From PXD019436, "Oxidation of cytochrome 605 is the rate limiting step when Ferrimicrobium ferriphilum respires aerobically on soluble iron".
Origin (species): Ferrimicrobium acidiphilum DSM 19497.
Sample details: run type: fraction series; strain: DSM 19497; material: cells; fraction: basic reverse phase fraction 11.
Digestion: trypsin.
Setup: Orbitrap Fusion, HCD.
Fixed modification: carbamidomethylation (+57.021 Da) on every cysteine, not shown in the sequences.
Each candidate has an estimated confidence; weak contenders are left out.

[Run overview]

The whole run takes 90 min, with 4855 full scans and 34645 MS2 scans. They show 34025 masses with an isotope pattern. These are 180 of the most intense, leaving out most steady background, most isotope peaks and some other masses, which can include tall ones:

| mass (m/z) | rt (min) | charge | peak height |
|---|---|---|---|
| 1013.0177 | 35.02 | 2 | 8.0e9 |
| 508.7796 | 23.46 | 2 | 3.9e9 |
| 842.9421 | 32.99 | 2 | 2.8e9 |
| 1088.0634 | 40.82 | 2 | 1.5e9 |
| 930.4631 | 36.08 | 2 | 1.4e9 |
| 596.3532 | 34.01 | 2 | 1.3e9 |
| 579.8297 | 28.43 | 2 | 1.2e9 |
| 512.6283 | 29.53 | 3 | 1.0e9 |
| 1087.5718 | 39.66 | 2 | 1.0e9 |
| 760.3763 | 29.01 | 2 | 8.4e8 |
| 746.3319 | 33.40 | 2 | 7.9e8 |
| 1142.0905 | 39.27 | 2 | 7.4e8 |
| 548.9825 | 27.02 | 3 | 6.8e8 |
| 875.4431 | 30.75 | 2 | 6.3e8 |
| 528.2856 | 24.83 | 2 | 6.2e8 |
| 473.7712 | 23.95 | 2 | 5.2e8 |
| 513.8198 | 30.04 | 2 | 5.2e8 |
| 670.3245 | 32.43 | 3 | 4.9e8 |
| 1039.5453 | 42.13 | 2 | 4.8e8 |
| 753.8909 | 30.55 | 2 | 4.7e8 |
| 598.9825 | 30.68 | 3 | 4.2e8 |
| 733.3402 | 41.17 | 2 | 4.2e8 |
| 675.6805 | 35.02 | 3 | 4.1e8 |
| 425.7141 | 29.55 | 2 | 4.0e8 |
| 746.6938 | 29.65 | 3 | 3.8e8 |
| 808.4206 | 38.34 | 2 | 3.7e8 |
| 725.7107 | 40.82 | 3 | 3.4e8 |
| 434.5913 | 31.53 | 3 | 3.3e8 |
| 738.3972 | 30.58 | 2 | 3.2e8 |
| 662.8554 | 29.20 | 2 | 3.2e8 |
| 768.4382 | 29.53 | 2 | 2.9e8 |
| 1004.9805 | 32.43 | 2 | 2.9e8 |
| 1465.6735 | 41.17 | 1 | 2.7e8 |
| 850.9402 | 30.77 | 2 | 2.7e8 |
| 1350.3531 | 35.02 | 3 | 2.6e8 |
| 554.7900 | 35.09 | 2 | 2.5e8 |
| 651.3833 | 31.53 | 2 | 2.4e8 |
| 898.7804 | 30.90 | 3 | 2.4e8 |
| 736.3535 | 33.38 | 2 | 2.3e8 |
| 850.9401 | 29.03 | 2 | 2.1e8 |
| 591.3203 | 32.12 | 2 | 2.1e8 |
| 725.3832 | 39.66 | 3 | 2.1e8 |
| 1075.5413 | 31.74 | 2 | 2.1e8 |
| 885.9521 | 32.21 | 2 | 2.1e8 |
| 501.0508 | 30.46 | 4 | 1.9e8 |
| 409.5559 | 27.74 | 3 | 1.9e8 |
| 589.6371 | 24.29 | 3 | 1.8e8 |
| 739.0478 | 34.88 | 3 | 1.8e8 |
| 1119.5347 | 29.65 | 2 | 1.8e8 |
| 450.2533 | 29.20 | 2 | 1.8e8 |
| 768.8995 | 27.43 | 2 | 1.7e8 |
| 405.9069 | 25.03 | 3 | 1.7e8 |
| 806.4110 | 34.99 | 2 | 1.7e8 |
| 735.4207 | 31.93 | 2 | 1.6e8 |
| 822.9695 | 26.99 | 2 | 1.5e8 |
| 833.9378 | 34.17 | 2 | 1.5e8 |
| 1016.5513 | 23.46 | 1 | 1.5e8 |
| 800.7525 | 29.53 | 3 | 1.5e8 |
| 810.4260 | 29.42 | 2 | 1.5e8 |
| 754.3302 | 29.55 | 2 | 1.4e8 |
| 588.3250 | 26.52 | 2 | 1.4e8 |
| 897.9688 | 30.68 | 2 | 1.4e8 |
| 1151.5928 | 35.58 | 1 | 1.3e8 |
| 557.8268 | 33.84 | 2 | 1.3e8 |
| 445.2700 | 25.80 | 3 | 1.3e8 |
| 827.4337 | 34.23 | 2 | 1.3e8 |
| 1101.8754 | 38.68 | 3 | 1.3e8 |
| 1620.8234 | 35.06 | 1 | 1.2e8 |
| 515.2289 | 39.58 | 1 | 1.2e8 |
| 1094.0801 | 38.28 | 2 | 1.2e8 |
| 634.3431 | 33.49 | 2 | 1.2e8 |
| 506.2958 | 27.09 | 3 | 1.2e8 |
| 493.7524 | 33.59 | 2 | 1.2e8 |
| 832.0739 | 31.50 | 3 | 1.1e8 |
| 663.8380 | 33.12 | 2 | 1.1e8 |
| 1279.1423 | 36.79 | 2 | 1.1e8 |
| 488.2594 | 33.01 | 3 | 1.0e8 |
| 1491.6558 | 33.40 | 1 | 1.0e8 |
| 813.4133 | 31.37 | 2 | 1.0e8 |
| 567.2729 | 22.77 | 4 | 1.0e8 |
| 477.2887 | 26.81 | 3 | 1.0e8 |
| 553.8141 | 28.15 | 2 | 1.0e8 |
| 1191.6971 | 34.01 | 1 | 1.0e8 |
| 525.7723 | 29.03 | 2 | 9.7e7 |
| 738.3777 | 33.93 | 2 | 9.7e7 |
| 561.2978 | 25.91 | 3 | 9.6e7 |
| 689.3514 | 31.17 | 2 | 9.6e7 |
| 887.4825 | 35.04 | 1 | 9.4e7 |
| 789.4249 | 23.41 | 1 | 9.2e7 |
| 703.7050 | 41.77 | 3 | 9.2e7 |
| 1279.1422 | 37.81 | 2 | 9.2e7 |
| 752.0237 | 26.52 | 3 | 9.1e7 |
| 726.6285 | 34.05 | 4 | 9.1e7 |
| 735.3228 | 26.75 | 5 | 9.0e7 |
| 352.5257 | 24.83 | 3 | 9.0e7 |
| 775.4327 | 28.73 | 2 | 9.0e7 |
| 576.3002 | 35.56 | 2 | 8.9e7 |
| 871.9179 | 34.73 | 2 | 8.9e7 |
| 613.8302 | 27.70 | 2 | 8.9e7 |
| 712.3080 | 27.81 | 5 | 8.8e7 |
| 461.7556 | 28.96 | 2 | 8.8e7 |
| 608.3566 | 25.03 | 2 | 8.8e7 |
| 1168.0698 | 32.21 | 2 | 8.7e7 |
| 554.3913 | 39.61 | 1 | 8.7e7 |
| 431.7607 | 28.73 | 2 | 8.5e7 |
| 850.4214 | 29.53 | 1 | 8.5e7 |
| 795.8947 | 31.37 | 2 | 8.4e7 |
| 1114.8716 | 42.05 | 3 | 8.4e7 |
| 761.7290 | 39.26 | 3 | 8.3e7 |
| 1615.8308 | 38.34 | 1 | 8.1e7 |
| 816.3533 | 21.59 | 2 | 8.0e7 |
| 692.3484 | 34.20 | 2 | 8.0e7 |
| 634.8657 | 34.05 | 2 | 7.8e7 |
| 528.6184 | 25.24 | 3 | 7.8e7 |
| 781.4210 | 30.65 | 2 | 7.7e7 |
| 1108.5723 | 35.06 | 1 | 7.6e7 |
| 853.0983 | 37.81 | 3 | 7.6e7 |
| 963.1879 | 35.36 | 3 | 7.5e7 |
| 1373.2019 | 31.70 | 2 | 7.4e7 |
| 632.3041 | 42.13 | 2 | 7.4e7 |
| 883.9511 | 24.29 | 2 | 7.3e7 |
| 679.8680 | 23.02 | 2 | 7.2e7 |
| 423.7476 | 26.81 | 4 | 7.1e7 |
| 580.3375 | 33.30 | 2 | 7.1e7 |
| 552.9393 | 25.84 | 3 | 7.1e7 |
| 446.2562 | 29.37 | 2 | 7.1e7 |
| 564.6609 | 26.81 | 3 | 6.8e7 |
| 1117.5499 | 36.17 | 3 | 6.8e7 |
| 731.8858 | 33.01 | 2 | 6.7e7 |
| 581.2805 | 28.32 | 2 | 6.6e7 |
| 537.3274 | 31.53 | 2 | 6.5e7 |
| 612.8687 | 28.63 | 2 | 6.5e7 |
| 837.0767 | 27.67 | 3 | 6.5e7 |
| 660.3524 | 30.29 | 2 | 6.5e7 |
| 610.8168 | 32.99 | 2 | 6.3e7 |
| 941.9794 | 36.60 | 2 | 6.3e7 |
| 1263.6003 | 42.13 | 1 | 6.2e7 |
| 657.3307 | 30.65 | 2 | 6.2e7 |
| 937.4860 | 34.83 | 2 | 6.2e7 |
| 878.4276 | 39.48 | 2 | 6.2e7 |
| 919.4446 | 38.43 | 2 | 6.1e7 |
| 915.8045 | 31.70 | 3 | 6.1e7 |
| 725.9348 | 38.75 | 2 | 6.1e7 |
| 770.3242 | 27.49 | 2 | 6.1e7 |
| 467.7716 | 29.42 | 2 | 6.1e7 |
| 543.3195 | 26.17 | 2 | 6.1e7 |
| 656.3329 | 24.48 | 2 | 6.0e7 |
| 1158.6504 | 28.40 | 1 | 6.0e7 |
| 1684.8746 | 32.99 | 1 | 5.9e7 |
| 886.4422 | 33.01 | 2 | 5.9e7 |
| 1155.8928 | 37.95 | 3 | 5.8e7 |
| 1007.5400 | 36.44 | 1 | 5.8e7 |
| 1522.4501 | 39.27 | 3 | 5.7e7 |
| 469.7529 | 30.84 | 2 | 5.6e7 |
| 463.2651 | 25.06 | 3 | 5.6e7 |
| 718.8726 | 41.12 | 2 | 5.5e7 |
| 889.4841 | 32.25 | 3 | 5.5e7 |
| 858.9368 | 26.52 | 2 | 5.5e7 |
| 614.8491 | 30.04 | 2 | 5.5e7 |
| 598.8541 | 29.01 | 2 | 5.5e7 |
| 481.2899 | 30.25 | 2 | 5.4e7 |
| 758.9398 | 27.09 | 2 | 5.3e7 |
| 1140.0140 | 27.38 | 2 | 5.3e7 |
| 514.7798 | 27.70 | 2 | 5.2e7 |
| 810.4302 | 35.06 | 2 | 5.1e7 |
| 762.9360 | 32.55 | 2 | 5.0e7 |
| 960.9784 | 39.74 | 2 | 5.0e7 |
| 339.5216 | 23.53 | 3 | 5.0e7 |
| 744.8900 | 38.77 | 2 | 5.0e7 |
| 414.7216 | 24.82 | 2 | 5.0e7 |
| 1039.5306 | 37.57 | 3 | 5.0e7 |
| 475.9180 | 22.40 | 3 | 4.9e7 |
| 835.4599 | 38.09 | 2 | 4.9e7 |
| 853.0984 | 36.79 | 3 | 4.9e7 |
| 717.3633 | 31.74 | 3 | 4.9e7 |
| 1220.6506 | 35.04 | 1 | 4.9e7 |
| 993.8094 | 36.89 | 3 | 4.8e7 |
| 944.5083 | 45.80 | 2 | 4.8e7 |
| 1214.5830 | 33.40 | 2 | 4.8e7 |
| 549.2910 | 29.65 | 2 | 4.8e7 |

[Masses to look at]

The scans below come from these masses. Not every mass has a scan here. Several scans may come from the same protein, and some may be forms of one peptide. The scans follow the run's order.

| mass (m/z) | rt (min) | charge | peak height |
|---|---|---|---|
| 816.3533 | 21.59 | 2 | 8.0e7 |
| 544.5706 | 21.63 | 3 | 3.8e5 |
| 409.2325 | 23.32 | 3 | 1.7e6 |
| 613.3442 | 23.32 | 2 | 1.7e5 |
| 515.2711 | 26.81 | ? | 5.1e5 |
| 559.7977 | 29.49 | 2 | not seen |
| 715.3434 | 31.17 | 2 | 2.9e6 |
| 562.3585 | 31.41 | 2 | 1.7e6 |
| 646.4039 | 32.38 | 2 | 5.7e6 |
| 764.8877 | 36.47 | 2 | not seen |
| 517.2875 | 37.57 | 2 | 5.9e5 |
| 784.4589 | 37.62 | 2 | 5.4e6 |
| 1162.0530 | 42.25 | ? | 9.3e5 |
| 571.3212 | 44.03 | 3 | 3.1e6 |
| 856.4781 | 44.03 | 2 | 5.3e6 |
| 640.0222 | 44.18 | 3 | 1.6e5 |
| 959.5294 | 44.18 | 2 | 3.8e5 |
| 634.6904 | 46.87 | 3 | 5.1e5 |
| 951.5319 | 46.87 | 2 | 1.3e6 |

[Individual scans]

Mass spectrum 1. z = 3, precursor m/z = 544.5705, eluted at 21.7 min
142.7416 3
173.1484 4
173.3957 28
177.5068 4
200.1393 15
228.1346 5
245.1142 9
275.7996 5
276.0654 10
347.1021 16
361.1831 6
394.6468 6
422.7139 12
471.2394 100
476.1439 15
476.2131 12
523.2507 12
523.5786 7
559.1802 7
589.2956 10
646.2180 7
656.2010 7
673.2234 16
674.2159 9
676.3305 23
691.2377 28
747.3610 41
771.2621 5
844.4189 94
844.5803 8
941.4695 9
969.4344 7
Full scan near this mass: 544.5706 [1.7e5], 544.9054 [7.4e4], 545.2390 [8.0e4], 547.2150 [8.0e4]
Hits:
* CDAETNPPASIDEGR, 99%
From: Phage tail sheath protein (FEAC_28460, A0A0D8FR14)
Annotation:
- b2, 276.0654
- b3, 347.1021
- y3, 361.1831
- y8^2, 422.7139
- y9^2, 471.2394
- b4, 476.1439
- y4, 476.2131
- b5-H2O, 559.1802
- y5, 589.2956
- b6-H2O, 673.2234
- b6-NH3, 674.2159
- y6, 676.3305
- b6, 691.2377
- y7, 747.3610
- b7-NH3, 771.2621
- y8, 844.4189
- y9, 941.4695

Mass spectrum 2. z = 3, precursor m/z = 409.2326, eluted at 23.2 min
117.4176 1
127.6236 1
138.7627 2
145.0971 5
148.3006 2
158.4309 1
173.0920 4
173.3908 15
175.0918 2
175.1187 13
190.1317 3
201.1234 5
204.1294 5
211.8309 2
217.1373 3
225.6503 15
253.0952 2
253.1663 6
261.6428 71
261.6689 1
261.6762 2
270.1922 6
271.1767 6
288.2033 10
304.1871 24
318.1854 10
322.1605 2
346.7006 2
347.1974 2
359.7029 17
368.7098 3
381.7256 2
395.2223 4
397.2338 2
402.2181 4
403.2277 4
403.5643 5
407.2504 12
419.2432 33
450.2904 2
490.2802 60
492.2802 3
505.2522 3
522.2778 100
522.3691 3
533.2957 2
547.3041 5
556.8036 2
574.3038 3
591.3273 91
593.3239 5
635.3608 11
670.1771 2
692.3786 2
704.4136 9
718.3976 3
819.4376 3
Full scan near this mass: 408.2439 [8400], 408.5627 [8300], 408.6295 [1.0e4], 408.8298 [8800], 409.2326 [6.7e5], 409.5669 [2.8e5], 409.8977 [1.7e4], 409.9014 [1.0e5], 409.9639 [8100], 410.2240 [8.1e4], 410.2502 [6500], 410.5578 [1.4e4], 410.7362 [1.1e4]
Hits:
* LRHDITAMIR, 99%
From: Mycothiol S-conjugate amidase (mca4, A0A0D8FSH4)
Annotation:
- TA-CO internal, 145.0971
- TA internal, 173.0920
- y1, 175.1187
- b3^2, 204.1294
- HD internal, 253.0952
- b2-NH3, 253.1663
- b4^2, 261.6428
- b2, 270.1922
- y2-NH3, 271.1767
- y2, 288.2033
- b5^2, 318.1854
- b6-H2O^2, 359.7029
- b6^2, 368.7098
- b7-H2O^2, 395.2223
- y3-NH3, 402.2181
- prec-H2O^3, 403.2277
- prec-H2O^3 isotope, 403.5643
- b3, 407.2504
- y3, 419.2432
- y4, 490.2802
- b4-NH3, 505.2522
- b4, 522.2778
- y9^2, 556.8036
- y5-NH3, 574.3038
- y5, 591.3273
- b5, 635.3608
- y6, 704.4136
- b6-H2O, 718.3976
- y7, 819.4376

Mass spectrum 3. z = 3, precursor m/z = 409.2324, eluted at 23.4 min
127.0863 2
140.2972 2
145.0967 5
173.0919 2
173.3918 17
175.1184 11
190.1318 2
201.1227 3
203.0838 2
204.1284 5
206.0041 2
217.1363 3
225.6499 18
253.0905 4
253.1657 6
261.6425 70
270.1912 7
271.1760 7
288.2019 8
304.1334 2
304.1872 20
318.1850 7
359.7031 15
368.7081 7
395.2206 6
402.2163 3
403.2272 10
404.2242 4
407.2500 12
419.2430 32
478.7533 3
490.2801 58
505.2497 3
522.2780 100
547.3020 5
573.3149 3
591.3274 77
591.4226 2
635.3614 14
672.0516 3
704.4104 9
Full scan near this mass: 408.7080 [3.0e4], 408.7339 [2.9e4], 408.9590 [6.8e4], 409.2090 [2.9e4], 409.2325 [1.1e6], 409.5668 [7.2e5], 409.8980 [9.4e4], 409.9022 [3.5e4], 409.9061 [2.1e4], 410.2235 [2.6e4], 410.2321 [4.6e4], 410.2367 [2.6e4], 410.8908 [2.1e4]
The same precursor as scan 2 and at about the same time. Shared peaks include that scan's b5^2, b6^2, y1, y2, y3, y4, y5 and y6.
Hits:
* LRHDITAMIR, 99%
From: Mycothiol S-conjugate amidase (mca4, A0A0D8FSH4)
Annotation:
- b2-NH3^2, 127.0863
- TA-CO internal, 145.0967
- TA internal, 173.0919
- y1, 175.1184
- AM internal, 203.0838
- b3^2, 204.1284
- HD internal, 253.0905
- b2-NH3, 253.1657
- b4^2, 261.6425
- b2, 270.1912
- y2-NH3, 271.1760
- y2, 288.2019
- TAM internal, 304.1334
- b5^2, 318.1850
- b6-H2O^2, 359.7031
- b6^2, 368.7081
- b7-H2O^2, 395.2206
- y3-NH3, 402.2163
- prec-H2O^3, 403.2272
- b7^2, 404.2242
- b3, 407.2500
- y3, 419.2430
- y8^2, 478.7533
- y4, 490.2801
- b4-NH3, 505.2497
- b4, 522.2780
- y5-H2O, 573.3149
- y5, 591.3274
- b5, 635.3614
- y6, 704.4104

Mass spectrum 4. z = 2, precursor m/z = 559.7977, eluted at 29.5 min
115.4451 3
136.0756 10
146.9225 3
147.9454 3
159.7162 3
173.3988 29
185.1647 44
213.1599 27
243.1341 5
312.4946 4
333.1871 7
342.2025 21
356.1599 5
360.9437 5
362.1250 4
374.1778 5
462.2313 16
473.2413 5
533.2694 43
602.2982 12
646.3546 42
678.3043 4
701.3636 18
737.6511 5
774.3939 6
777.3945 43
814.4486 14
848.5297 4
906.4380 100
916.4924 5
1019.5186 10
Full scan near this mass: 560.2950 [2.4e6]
Hits:
* VLEMLAETGR, 99%
From: RNA polymerase-associated protein RapA (FEAC_10560, A0A0D8FVH5)
Annotation:
- a2, 185.1647
- b2, 213.1599
- LE internal, 243.1341
- y3, 333.1871
- b3, 342.2025
- LEM internal, 374.1778
- y4, 462.2313
- b4, 473.2413
- y5, 533.2694
- y6, 646.3546
- y7, 777.3945
- y8, 906.4380
- y9, 1019.5186

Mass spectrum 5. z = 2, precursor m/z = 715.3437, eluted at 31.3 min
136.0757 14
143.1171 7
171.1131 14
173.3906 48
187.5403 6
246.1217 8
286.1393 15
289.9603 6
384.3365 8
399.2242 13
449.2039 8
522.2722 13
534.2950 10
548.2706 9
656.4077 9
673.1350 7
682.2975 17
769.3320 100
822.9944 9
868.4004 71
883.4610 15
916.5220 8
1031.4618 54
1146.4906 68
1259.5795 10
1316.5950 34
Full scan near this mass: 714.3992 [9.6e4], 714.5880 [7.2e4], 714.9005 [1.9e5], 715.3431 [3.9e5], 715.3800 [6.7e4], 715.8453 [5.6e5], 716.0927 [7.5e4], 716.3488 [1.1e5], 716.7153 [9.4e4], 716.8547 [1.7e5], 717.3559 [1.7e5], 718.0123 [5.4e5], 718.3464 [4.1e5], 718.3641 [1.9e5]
Hits:
* IGLDYVSCSPYR, 99%
From: Pyruvate, phosphate dikinase (ppdK, A0A0D8FS54)
Annotation:
- imm(Y), 136.0757
- a2, 143.1171
- b2, 171.1131
- GLD internal, 286.1393
- b4, 399.2242
- GLDY internal, 449.2039
- y4, 522.2722
- y5, 682.2975
- y6, 769.3320
- y7, 868.4004
- y8, 1031.4618
- y9, 1146.4906
- y10, 1259.5795
- y11, 1316.5950

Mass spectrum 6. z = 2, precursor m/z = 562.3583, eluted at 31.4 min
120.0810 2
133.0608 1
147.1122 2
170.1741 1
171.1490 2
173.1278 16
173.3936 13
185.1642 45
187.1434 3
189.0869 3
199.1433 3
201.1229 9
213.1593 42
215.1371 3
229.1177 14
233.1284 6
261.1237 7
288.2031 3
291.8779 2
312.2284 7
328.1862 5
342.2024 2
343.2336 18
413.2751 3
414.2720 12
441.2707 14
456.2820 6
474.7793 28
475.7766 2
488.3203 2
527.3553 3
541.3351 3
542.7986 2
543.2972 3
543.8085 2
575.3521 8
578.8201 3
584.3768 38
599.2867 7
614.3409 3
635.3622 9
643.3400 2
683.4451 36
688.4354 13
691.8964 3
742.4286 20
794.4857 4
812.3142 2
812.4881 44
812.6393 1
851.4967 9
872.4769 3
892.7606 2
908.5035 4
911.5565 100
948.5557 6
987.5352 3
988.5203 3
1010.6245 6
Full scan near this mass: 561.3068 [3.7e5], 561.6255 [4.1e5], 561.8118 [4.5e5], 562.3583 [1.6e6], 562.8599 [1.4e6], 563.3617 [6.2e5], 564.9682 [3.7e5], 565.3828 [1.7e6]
Hits:
* LVVEVGIAPVK, 99%
From: Phage tail sheath protein (FEAC_28460, A0A0D8FR14)
Annotation:
- y1, 147.1122
- VV-CO internal, 171.1490
- a2, 185.1642
- VV internal, 199.1433
- VE-CO internal, 201.1229
- b2, 213.1593
- VE internal, 229.1177
- b3, 312.2284
- VVE internal, 328.1862
- y3, 343.2336
- a4, 413.2751
- y4, 414.2720
- b4, 441.2707
- y9^2, 456.2820
- y5, 527.3553
- y6, 584.3768
- y7, 683.4451
- y8, 812.4881
- y9, 911.5565
- y10, 1010.6245

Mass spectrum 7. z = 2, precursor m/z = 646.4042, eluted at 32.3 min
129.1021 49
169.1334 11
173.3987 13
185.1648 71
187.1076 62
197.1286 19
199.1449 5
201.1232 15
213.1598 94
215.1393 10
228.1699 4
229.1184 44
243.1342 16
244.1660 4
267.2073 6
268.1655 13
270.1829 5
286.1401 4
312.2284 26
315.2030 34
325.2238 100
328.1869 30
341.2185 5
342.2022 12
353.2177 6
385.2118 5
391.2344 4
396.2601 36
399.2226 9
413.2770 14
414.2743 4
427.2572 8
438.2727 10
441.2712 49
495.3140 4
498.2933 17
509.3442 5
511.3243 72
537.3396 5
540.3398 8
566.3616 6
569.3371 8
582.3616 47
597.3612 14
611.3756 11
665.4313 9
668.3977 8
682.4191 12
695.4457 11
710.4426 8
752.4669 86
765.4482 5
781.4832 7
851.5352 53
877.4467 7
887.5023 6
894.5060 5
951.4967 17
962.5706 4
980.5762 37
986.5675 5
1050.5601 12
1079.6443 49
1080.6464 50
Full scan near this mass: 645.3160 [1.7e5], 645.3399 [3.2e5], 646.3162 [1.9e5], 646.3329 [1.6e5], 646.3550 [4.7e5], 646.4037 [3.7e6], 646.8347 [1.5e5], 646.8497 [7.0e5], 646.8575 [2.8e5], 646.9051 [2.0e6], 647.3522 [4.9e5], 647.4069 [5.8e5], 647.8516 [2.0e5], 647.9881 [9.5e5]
Relative to scan 6, the neutral mass is about 168.09 Da heavier. Recurring here: scan 6's b2, b3 and b4. Moved by the same mass: that scan's y1 to 315.2030 (y3 here), y3 to 511.3243 (y5 here), y4 to 582.3616 (y6 here), y5 to 695.4457 (y7 here), y6 to 752.4669 (y8 here).
Hits:
* LVVEVGIAPVKPA, 99%
From: Phage tail sheath protein (FEAC_28460, A0A0D8FR14)
Annotation:
- PV-CO internal, 169.1334
- a2, 185.1648
- y2, 187.1076
- PV internal, 197.1286
- VV internal, 199.1449
- VE-CO internal, 201.1232
- b2, 213.1598
- VK internal, 228.1699
- VE internal, 229.1184
- APV internal, 268.1655
- VGI internal, 270.1829
- EVG internal, 286.1401
- b3, 312.2284
- y3, 315.2030
- PVK internal, 325.2238
- VVE internal, 328.1869
- VGIA internal, 341.2185
- VEVG internal, 385.2118
- y4-H2O, 396.2601
- EVGI internal, 399.2226
- a4, 413.2770
- y4, 414.2743
- VVEV internal, 427.2572
- b4, 441.2712
- y5, 511.3243
- b5, 540.3398
- y6, 582.3616
- b6, 597.3612
- y7, 695.4457
- b7, 710.4426
- y8, 752.4669
- b8, 781.4832
- y9, 851.5352
- y10-H2O, 962.5706
- y10, 980.5762
- y11, 1079.6443
- y11 isotope, 1080.6464

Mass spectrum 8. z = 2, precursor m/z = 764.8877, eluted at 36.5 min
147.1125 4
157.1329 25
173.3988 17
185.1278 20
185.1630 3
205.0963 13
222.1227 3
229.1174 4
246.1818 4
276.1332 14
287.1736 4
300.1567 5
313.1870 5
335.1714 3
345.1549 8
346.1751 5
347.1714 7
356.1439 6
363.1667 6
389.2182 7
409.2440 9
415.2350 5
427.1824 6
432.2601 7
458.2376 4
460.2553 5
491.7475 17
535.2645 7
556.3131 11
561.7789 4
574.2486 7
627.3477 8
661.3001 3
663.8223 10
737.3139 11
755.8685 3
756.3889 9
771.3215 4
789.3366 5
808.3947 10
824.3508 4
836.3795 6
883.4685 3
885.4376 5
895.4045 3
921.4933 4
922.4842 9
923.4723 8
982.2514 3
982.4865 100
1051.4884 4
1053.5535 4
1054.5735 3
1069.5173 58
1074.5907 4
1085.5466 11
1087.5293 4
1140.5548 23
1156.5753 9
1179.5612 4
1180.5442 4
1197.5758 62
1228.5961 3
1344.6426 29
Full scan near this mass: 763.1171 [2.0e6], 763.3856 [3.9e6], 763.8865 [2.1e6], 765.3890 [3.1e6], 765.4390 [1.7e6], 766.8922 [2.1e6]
Hits:
* ALFGASPEEAFYVK, 99%
From: Phage tail sheath protein (FEAC_28460, A0A0D8FR14)
Annotation:
- y1, 147.1125
- a2, 157.1329
- b2, 185.1278
- FG internal, 205.0963
- y2, 246.1818
- FGA internal, 276.1332
- PEE internal, 356.1439
- FGAS internal, 363.1667
- b4, 389.2182
- y3, 409.2440
- PEEA internal, 427.1824
- a5, 432.2601
- b5, 460.2553
- y8^2, 491.7475
- y9^2, 535.2645
- y4, 556.3131
- y10-H2O^2, 561.7789
- PEEAF internal, 574.2486
- y5, 627.3477
- y12-H2O^2, 663.8223
- PEEAFY internal, 737.3139
- y6, 756.3889
- y7, 885.4376
- y8, 982.4865
- y9, 1069.5173
- y10, 1140.5548
- y11-H2O, 1179.5612
- y11-NH3, 1180.5442
- y11, 1197.5758
- y12, 1344.6426

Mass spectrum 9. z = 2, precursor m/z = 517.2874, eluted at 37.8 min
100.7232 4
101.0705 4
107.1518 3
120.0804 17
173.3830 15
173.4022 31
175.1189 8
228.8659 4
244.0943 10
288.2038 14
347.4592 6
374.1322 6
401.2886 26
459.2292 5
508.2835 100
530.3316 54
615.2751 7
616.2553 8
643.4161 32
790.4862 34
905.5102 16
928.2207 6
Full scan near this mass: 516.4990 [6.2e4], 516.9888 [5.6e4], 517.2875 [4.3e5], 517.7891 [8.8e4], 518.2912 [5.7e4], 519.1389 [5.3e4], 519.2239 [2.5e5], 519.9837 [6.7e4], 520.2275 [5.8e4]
Hits:
* QDFLQ(deam)ILR, 99%
From: Pyruvate, phosphate dikinase (ppdK, A0A0D8FS54)
Annotation:
- a1, 101.0705
- imm(F), 120.0804
- y1, 175.1189
- b2, 244.0943
- y2, 288.2038
- b3-NH3, 374.1322
- y3, 401.2886
- prec-H2O^2, 508.2835
- y4, 530.3316
- b5-H2O, 615.2751
- y5, 643.4161
- y6, 790.4862
- y7, 905.5102

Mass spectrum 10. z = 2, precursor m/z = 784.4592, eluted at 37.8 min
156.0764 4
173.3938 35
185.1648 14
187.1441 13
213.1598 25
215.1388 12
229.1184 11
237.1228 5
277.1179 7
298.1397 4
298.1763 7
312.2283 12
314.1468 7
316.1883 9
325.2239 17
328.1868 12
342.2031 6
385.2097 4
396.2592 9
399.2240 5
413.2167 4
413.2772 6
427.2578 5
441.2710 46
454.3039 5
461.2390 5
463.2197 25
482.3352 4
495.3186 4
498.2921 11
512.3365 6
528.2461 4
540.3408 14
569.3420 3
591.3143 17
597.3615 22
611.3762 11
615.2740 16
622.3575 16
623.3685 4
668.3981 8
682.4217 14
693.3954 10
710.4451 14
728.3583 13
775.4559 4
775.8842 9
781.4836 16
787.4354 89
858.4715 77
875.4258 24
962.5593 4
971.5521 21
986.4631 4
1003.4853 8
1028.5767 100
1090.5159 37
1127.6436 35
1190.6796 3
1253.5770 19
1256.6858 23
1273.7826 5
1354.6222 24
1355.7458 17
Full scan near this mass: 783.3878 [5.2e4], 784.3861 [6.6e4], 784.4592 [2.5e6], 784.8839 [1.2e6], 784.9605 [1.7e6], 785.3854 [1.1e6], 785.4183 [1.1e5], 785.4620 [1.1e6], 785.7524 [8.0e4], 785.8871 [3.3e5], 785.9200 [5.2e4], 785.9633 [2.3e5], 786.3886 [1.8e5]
Relative to scan 7, this peptide measures about 276.11 Da heavier. Recurring here: scan 7's b2, b3, b4, b5, b6, b7 and b8. Moved by the same mass: that scan's y2 to 463.2197 (y4 here), y3 to 591.3143 (y5 here), y5 to 787.4354 (y7 here), y6 to 858.4715 (y8 here), y7 to 971.5521 (y9 here).
Hits:
* LVVEVGIAPVKPAEF, 99%
From: Phage tail sheath protein (FEAC_28460, A0A0D8FR14)
Annotation:
- a2, 185.1648
- b2, 213.1598
- VE internal, 229.1184
- y2-H2O, 277.1179
- PAE internal, 298.1397
- b3, 312.2283
- PVK internal, 325.2239
- VVE internal, 328.1868
- VEVG internal, 385.2097
- APVK internal, 396.2592
- EVGI internal, 399.2240
- a4, 413.2772
- VVEV internal, 427.2578
- b4, 441.2710
- y4, 463.2197
- b5, 540.3408
- y5, 591.3143
- b6, 597.3615
- PVKPAE internal, 622.3575
- b7, 710.4451
- prec-H2O^2, 775.4559
- b8, 781.4836
- y7, 787.4354
- y8, 858.4715
- y9, 971.5521
- y10, 1028.5767
- y11, 1127.6436
- y12, 1256.6858
- b13, 1273.7826
- y13, 1355.7458

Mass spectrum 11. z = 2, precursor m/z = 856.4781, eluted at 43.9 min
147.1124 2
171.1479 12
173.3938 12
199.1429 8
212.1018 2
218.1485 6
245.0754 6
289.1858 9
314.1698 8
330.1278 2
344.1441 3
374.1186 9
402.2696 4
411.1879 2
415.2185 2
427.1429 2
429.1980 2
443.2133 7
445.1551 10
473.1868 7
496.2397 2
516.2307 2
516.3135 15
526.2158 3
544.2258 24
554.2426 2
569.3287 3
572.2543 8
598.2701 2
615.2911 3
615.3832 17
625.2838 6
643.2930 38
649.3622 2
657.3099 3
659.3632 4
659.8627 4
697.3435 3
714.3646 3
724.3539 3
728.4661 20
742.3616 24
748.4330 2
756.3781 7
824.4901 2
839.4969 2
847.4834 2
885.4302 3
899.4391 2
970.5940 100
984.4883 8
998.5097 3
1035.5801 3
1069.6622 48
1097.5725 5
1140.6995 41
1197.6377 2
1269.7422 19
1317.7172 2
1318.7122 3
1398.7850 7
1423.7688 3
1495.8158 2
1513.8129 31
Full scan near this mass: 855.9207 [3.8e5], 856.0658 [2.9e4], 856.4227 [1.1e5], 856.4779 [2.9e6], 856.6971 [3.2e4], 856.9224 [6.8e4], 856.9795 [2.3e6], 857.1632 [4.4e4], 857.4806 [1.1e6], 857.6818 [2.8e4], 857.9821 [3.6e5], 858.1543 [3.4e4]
Hits:
* VVDEEAVIELVNIAAK, 99%
From: Pyruvate, phosphate dikinase (ppdK, A0A0D8FS54)
Annotation:
- y1, 147.1124
- a2, 171.1479
- b2, 199.1429
- y2, 218.1485
- DE internal, 245.0754
- y3, 289.1858
- b3, 314.1698
- EEA internal, 330.1278
- VDE internal, 344.1441
- DEE internal, 374.1186
- y4, 402.2696
- a4, 415.2185
- EEAV internal, 429.1980
- b4, 443.2133
- DEEA internal, 445.1551
- VDEE internal, 473.1868
- y5, 516.3135
- b5-H2O, 554.2426
- b5, 572.2543
- y6, 615.3832
- b6-H2O, 625.2838
- b6, 643.2930
- a7, 714.3646
- b7-H2O, 724.3539
- y7, 728.4661
- b7, 742.3616
- y8-H2O, 839.4969
- y9, 970.5940
- b9, 984.4883
- y10, 1069.6622
- b10, 1097.5725
- y11, 1140.6995
- y12, 1269.7422
- y13, 1398.7850
- b13, 1423.7688
- y14, 1513.8129

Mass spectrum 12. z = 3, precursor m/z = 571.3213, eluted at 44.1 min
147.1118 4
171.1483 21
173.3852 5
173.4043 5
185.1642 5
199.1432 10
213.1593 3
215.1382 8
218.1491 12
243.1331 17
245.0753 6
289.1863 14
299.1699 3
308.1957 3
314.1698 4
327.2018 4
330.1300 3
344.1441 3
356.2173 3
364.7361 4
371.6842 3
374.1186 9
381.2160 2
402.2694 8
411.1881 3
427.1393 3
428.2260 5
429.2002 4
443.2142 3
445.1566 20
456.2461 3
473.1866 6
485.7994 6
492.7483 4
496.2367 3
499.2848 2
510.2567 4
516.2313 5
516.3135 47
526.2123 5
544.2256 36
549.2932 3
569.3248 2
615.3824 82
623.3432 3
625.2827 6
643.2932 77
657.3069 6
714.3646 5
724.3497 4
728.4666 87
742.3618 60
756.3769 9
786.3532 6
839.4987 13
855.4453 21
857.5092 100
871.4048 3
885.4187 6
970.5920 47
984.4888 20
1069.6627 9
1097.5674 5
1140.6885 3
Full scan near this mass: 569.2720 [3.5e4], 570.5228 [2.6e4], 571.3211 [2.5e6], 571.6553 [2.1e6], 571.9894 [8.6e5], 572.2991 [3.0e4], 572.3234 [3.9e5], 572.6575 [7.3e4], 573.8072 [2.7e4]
Same neutral mass as scan 11, in a different charge state and at about the same time. Recurring here: scan 11's y3, y4, y5, y6, y7, y9, y10 and y11.
Hits:
* VVDEEAVIELVNIAAK, 99%
From: Pyruvate, phosphate dikinase (ppdK, A0A0D8FS54)
Annotation:
- y1, 147.1118
- a2, 171.1483
- VI-CO internal, 185.1642
- b2, 199.1432
- VI internal, 213.1593
- IE-CO internal, 215.1382
- y2, 218.1491
- IE internal, 243.1331
- DE internal, 245.0753
- y3, 289.1863
- NIA internal, 299.1699
- y6^2, 308.1957
- b3, 314.1698
- LVN internal, 327.2018
- EEA internal, 330.1300
- VDE internal, 344.1441
- IEL internal, 356.2173
- y7^2, 364.7361
- DEE internal, 374.1186
- y4, 402.2694
- EEAV internal, 429.2002
- b4, 443.2142
- DEEA internal, 445.1566
- ELVN internal, 456.2461
- VDEE internal, 473.1866
- y9^2, 485.7994
- y5-NH3, 499.2848
- y5, 516.3135
- y6, 615.3824
- b6-H2O, 625.2827
- b6, 643.2932
- a7, 714.3646
- b7-H2O, 724.3497
- y7, 728.4666
- b7, 742.3618
- y8-H2O, 839.4987
- b8, 855.4453
- y8, 857.5092
- y9, 970.5920
- b9, 984.4888
- y10, 1069.6627
- b10, 1097.5674
- y11, 1140.6885

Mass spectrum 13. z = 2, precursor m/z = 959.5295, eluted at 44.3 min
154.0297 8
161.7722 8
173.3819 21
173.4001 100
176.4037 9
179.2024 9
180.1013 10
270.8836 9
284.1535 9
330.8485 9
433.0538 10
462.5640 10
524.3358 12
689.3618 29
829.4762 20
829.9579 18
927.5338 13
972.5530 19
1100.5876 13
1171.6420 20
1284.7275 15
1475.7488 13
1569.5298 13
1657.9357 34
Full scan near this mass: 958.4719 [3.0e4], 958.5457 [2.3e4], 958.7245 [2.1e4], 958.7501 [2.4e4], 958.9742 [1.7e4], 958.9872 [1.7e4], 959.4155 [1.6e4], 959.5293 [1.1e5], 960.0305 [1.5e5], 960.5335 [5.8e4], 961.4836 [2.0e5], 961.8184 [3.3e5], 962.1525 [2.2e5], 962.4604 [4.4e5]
Hits:
* LM(ox)PIYLAQGLLPSNPFK, 90%
From: Pyruvate, phosphate dikinase (ppdK, A0A0D8FS54)
Annotation:
- y6, 689.3618
- y15^2, 829.4762
- prec-CH4SO^2, 927.5338
- y9, 972.5530
- y11, 1171.6420
- y12, 1284.7275
- y15, 1657.9357

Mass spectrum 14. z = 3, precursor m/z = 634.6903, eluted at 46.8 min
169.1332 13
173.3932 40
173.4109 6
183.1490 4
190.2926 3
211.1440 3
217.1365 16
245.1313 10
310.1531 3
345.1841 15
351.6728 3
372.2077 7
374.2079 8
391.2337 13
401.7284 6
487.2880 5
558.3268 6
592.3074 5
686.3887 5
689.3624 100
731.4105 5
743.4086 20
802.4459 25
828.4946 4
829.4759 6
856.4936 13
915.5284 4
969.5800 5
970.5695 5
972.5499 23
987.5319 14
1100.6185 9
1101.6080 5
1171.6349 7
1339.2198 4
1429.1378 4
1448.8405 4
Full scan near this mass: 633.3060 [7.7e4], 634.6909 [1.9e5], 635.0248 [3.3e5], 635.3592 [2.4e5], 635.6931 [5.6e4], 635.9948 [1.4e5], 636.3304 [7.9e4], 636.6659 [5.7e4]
Against scan 13, this peptide measures about 16.00 Da lighter. The peaks in common include scan 13's y6, y9, y11 and y15^2.
Hits:
* LMPIYLAQGLLPSNPFK, 99%
From: Pyruvate, phosphate dikinase (ppdK, A0A0D8FS54)
Annotation:
- PI-CO internal, 183.1490
- PI internal, 211.1440
- a2, 217.1365
- b2, 245.1313
- y6^2, 345.1841
- y3-NH3, 374.2079
- y3, 391.2337
- y7^2, 401.7284
- PIYL internal, 487.2880
- PIYLA internal, 558.3268
- y5, 592.3074
- PIYLAQ internal, 686.3887
- y6, 689.3624
- b6, 731.4105
- b7, 802.4459
- y15^2, 829.4759
- y8, 915.5284
- y9, 972.5499
- b9, 987.5319
- b10, 1100.6185
- y11, 1171.6349

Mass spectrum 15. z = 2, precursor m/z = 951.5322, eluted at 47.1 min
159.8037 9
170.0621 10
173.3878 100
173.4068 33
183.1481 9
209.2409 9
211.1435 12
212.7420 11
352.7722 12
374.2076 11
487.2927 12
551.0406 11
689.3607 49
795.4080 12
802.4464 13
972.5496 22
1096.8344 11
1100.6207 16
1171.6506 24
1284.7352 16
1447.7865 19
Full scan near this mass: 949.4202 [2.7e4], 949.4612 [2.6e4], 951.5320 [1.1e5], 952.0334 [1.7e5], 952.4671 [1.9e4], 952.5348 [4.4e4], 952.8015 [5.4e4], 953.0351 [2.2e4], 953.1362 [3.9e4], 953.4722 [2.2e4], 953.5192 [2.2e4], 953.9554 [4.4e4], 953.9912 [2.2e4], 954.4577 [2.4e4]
Same neutral mass as scan 14, in a different charge state and at about the same time. Shared peaks include that scan's b7, b10, y6, y9 and y11.
Hits:
* LMPIYLAQGLLPSNPFK, 90%
From: Pyruvate, phosphate dikinase (ppdK, A0A0D8FS54)
Annotation:
- PI-CO internal, 183.1481
- PI internal, 211.1435
- y3-NH3, 374.2076
- PIYL internal, 487.2927
- y6, 689.3607
- b7, 802.4464
- y9, 972.5496
- b10, 1100.6207
- y11, 1171.6506
- y12, 1284.7352
- y13, 1447.7865

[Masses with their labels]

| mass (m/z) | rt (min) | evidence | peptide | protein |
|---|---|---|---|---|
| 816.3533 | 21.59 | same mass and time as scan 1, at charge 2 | CDAETNPPASIDEGR | Phage tail sheath protein (A0A0D8FR14) |
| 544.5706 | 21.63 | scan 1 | CDAETNPPASIDEGR | Phage tail sheath protein (A0A0D8FR14) |
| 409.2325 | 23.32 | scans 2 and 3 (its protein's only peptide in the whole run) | LRHDITAMIR | mca4 (rests on one peptide) |
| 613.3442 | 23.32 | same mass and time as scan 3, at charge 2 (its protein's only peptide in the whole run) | LRHDITAMIR | mca4 (rests on one peptide) |
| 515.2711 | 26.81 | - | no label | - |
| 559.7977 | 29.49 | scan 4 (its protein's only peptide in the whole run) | VLEMLAETGR | RNA polymerase-associated protein RapA (A0A0D8FVH5) (rests on one peptide) |
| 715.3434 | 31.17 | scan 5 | IGLDYVSCSPYR | ppdK |
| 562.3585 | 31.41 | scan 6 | LVVEVGIAPVK | Phage tail sheath protein (A0A0D8FR14) |
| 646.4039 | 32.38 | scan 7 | LVVEVGIAPVKPA | Phage tail sheath protein (A0A0D8FR14) |
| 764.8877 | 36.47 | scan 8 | ALFGASPEEAFYVK | Phage tail sheath protein (A0A0D8FR14) |
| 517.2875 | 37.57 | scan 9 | QDFLQ(deam)ILR | ppdK |
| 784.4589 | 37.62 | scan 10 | LVVEVGIAPVKPAEF | Phage tail sheath protein (A0A0D8FR14) |
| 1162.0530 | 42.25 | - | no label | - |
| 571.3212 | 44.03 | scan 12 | VVDEEAVIELVNIAAK | ppdK |
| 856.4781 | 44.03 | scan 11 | VVDEEAVIELVNIAAK | ppdK |
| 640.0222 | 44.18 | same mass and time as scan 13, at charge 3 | LM(ox)PIYLAQGLLPSNPFK | ppdK |
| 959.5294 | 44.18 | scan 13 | LM(ox)PIYLAQGLLPSNPFK | ppdK |
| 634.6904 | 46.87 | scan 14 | LMPIYLAQGLLPSNPFK | ppdK |
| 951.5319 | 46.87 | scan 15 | LMPIYLAQGLLPSNPFK | ppdK |

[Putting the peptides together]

- Scans 1, 6, 7, 8 and 10: 5 peptides of Phage tail sheath protein (FEAC_28460, A0A0D8FR14). These scans cover residues 465-508 of its 521 residues.
- Scans 5, 9, 11, 12, 13, 14 and 15: 4 peptides of Pyruvate, phosphate dikinase (ppdK, A0A0D8FS54). These scans cover residues 600-607, 784-816 and 846-857 of its 873 residues.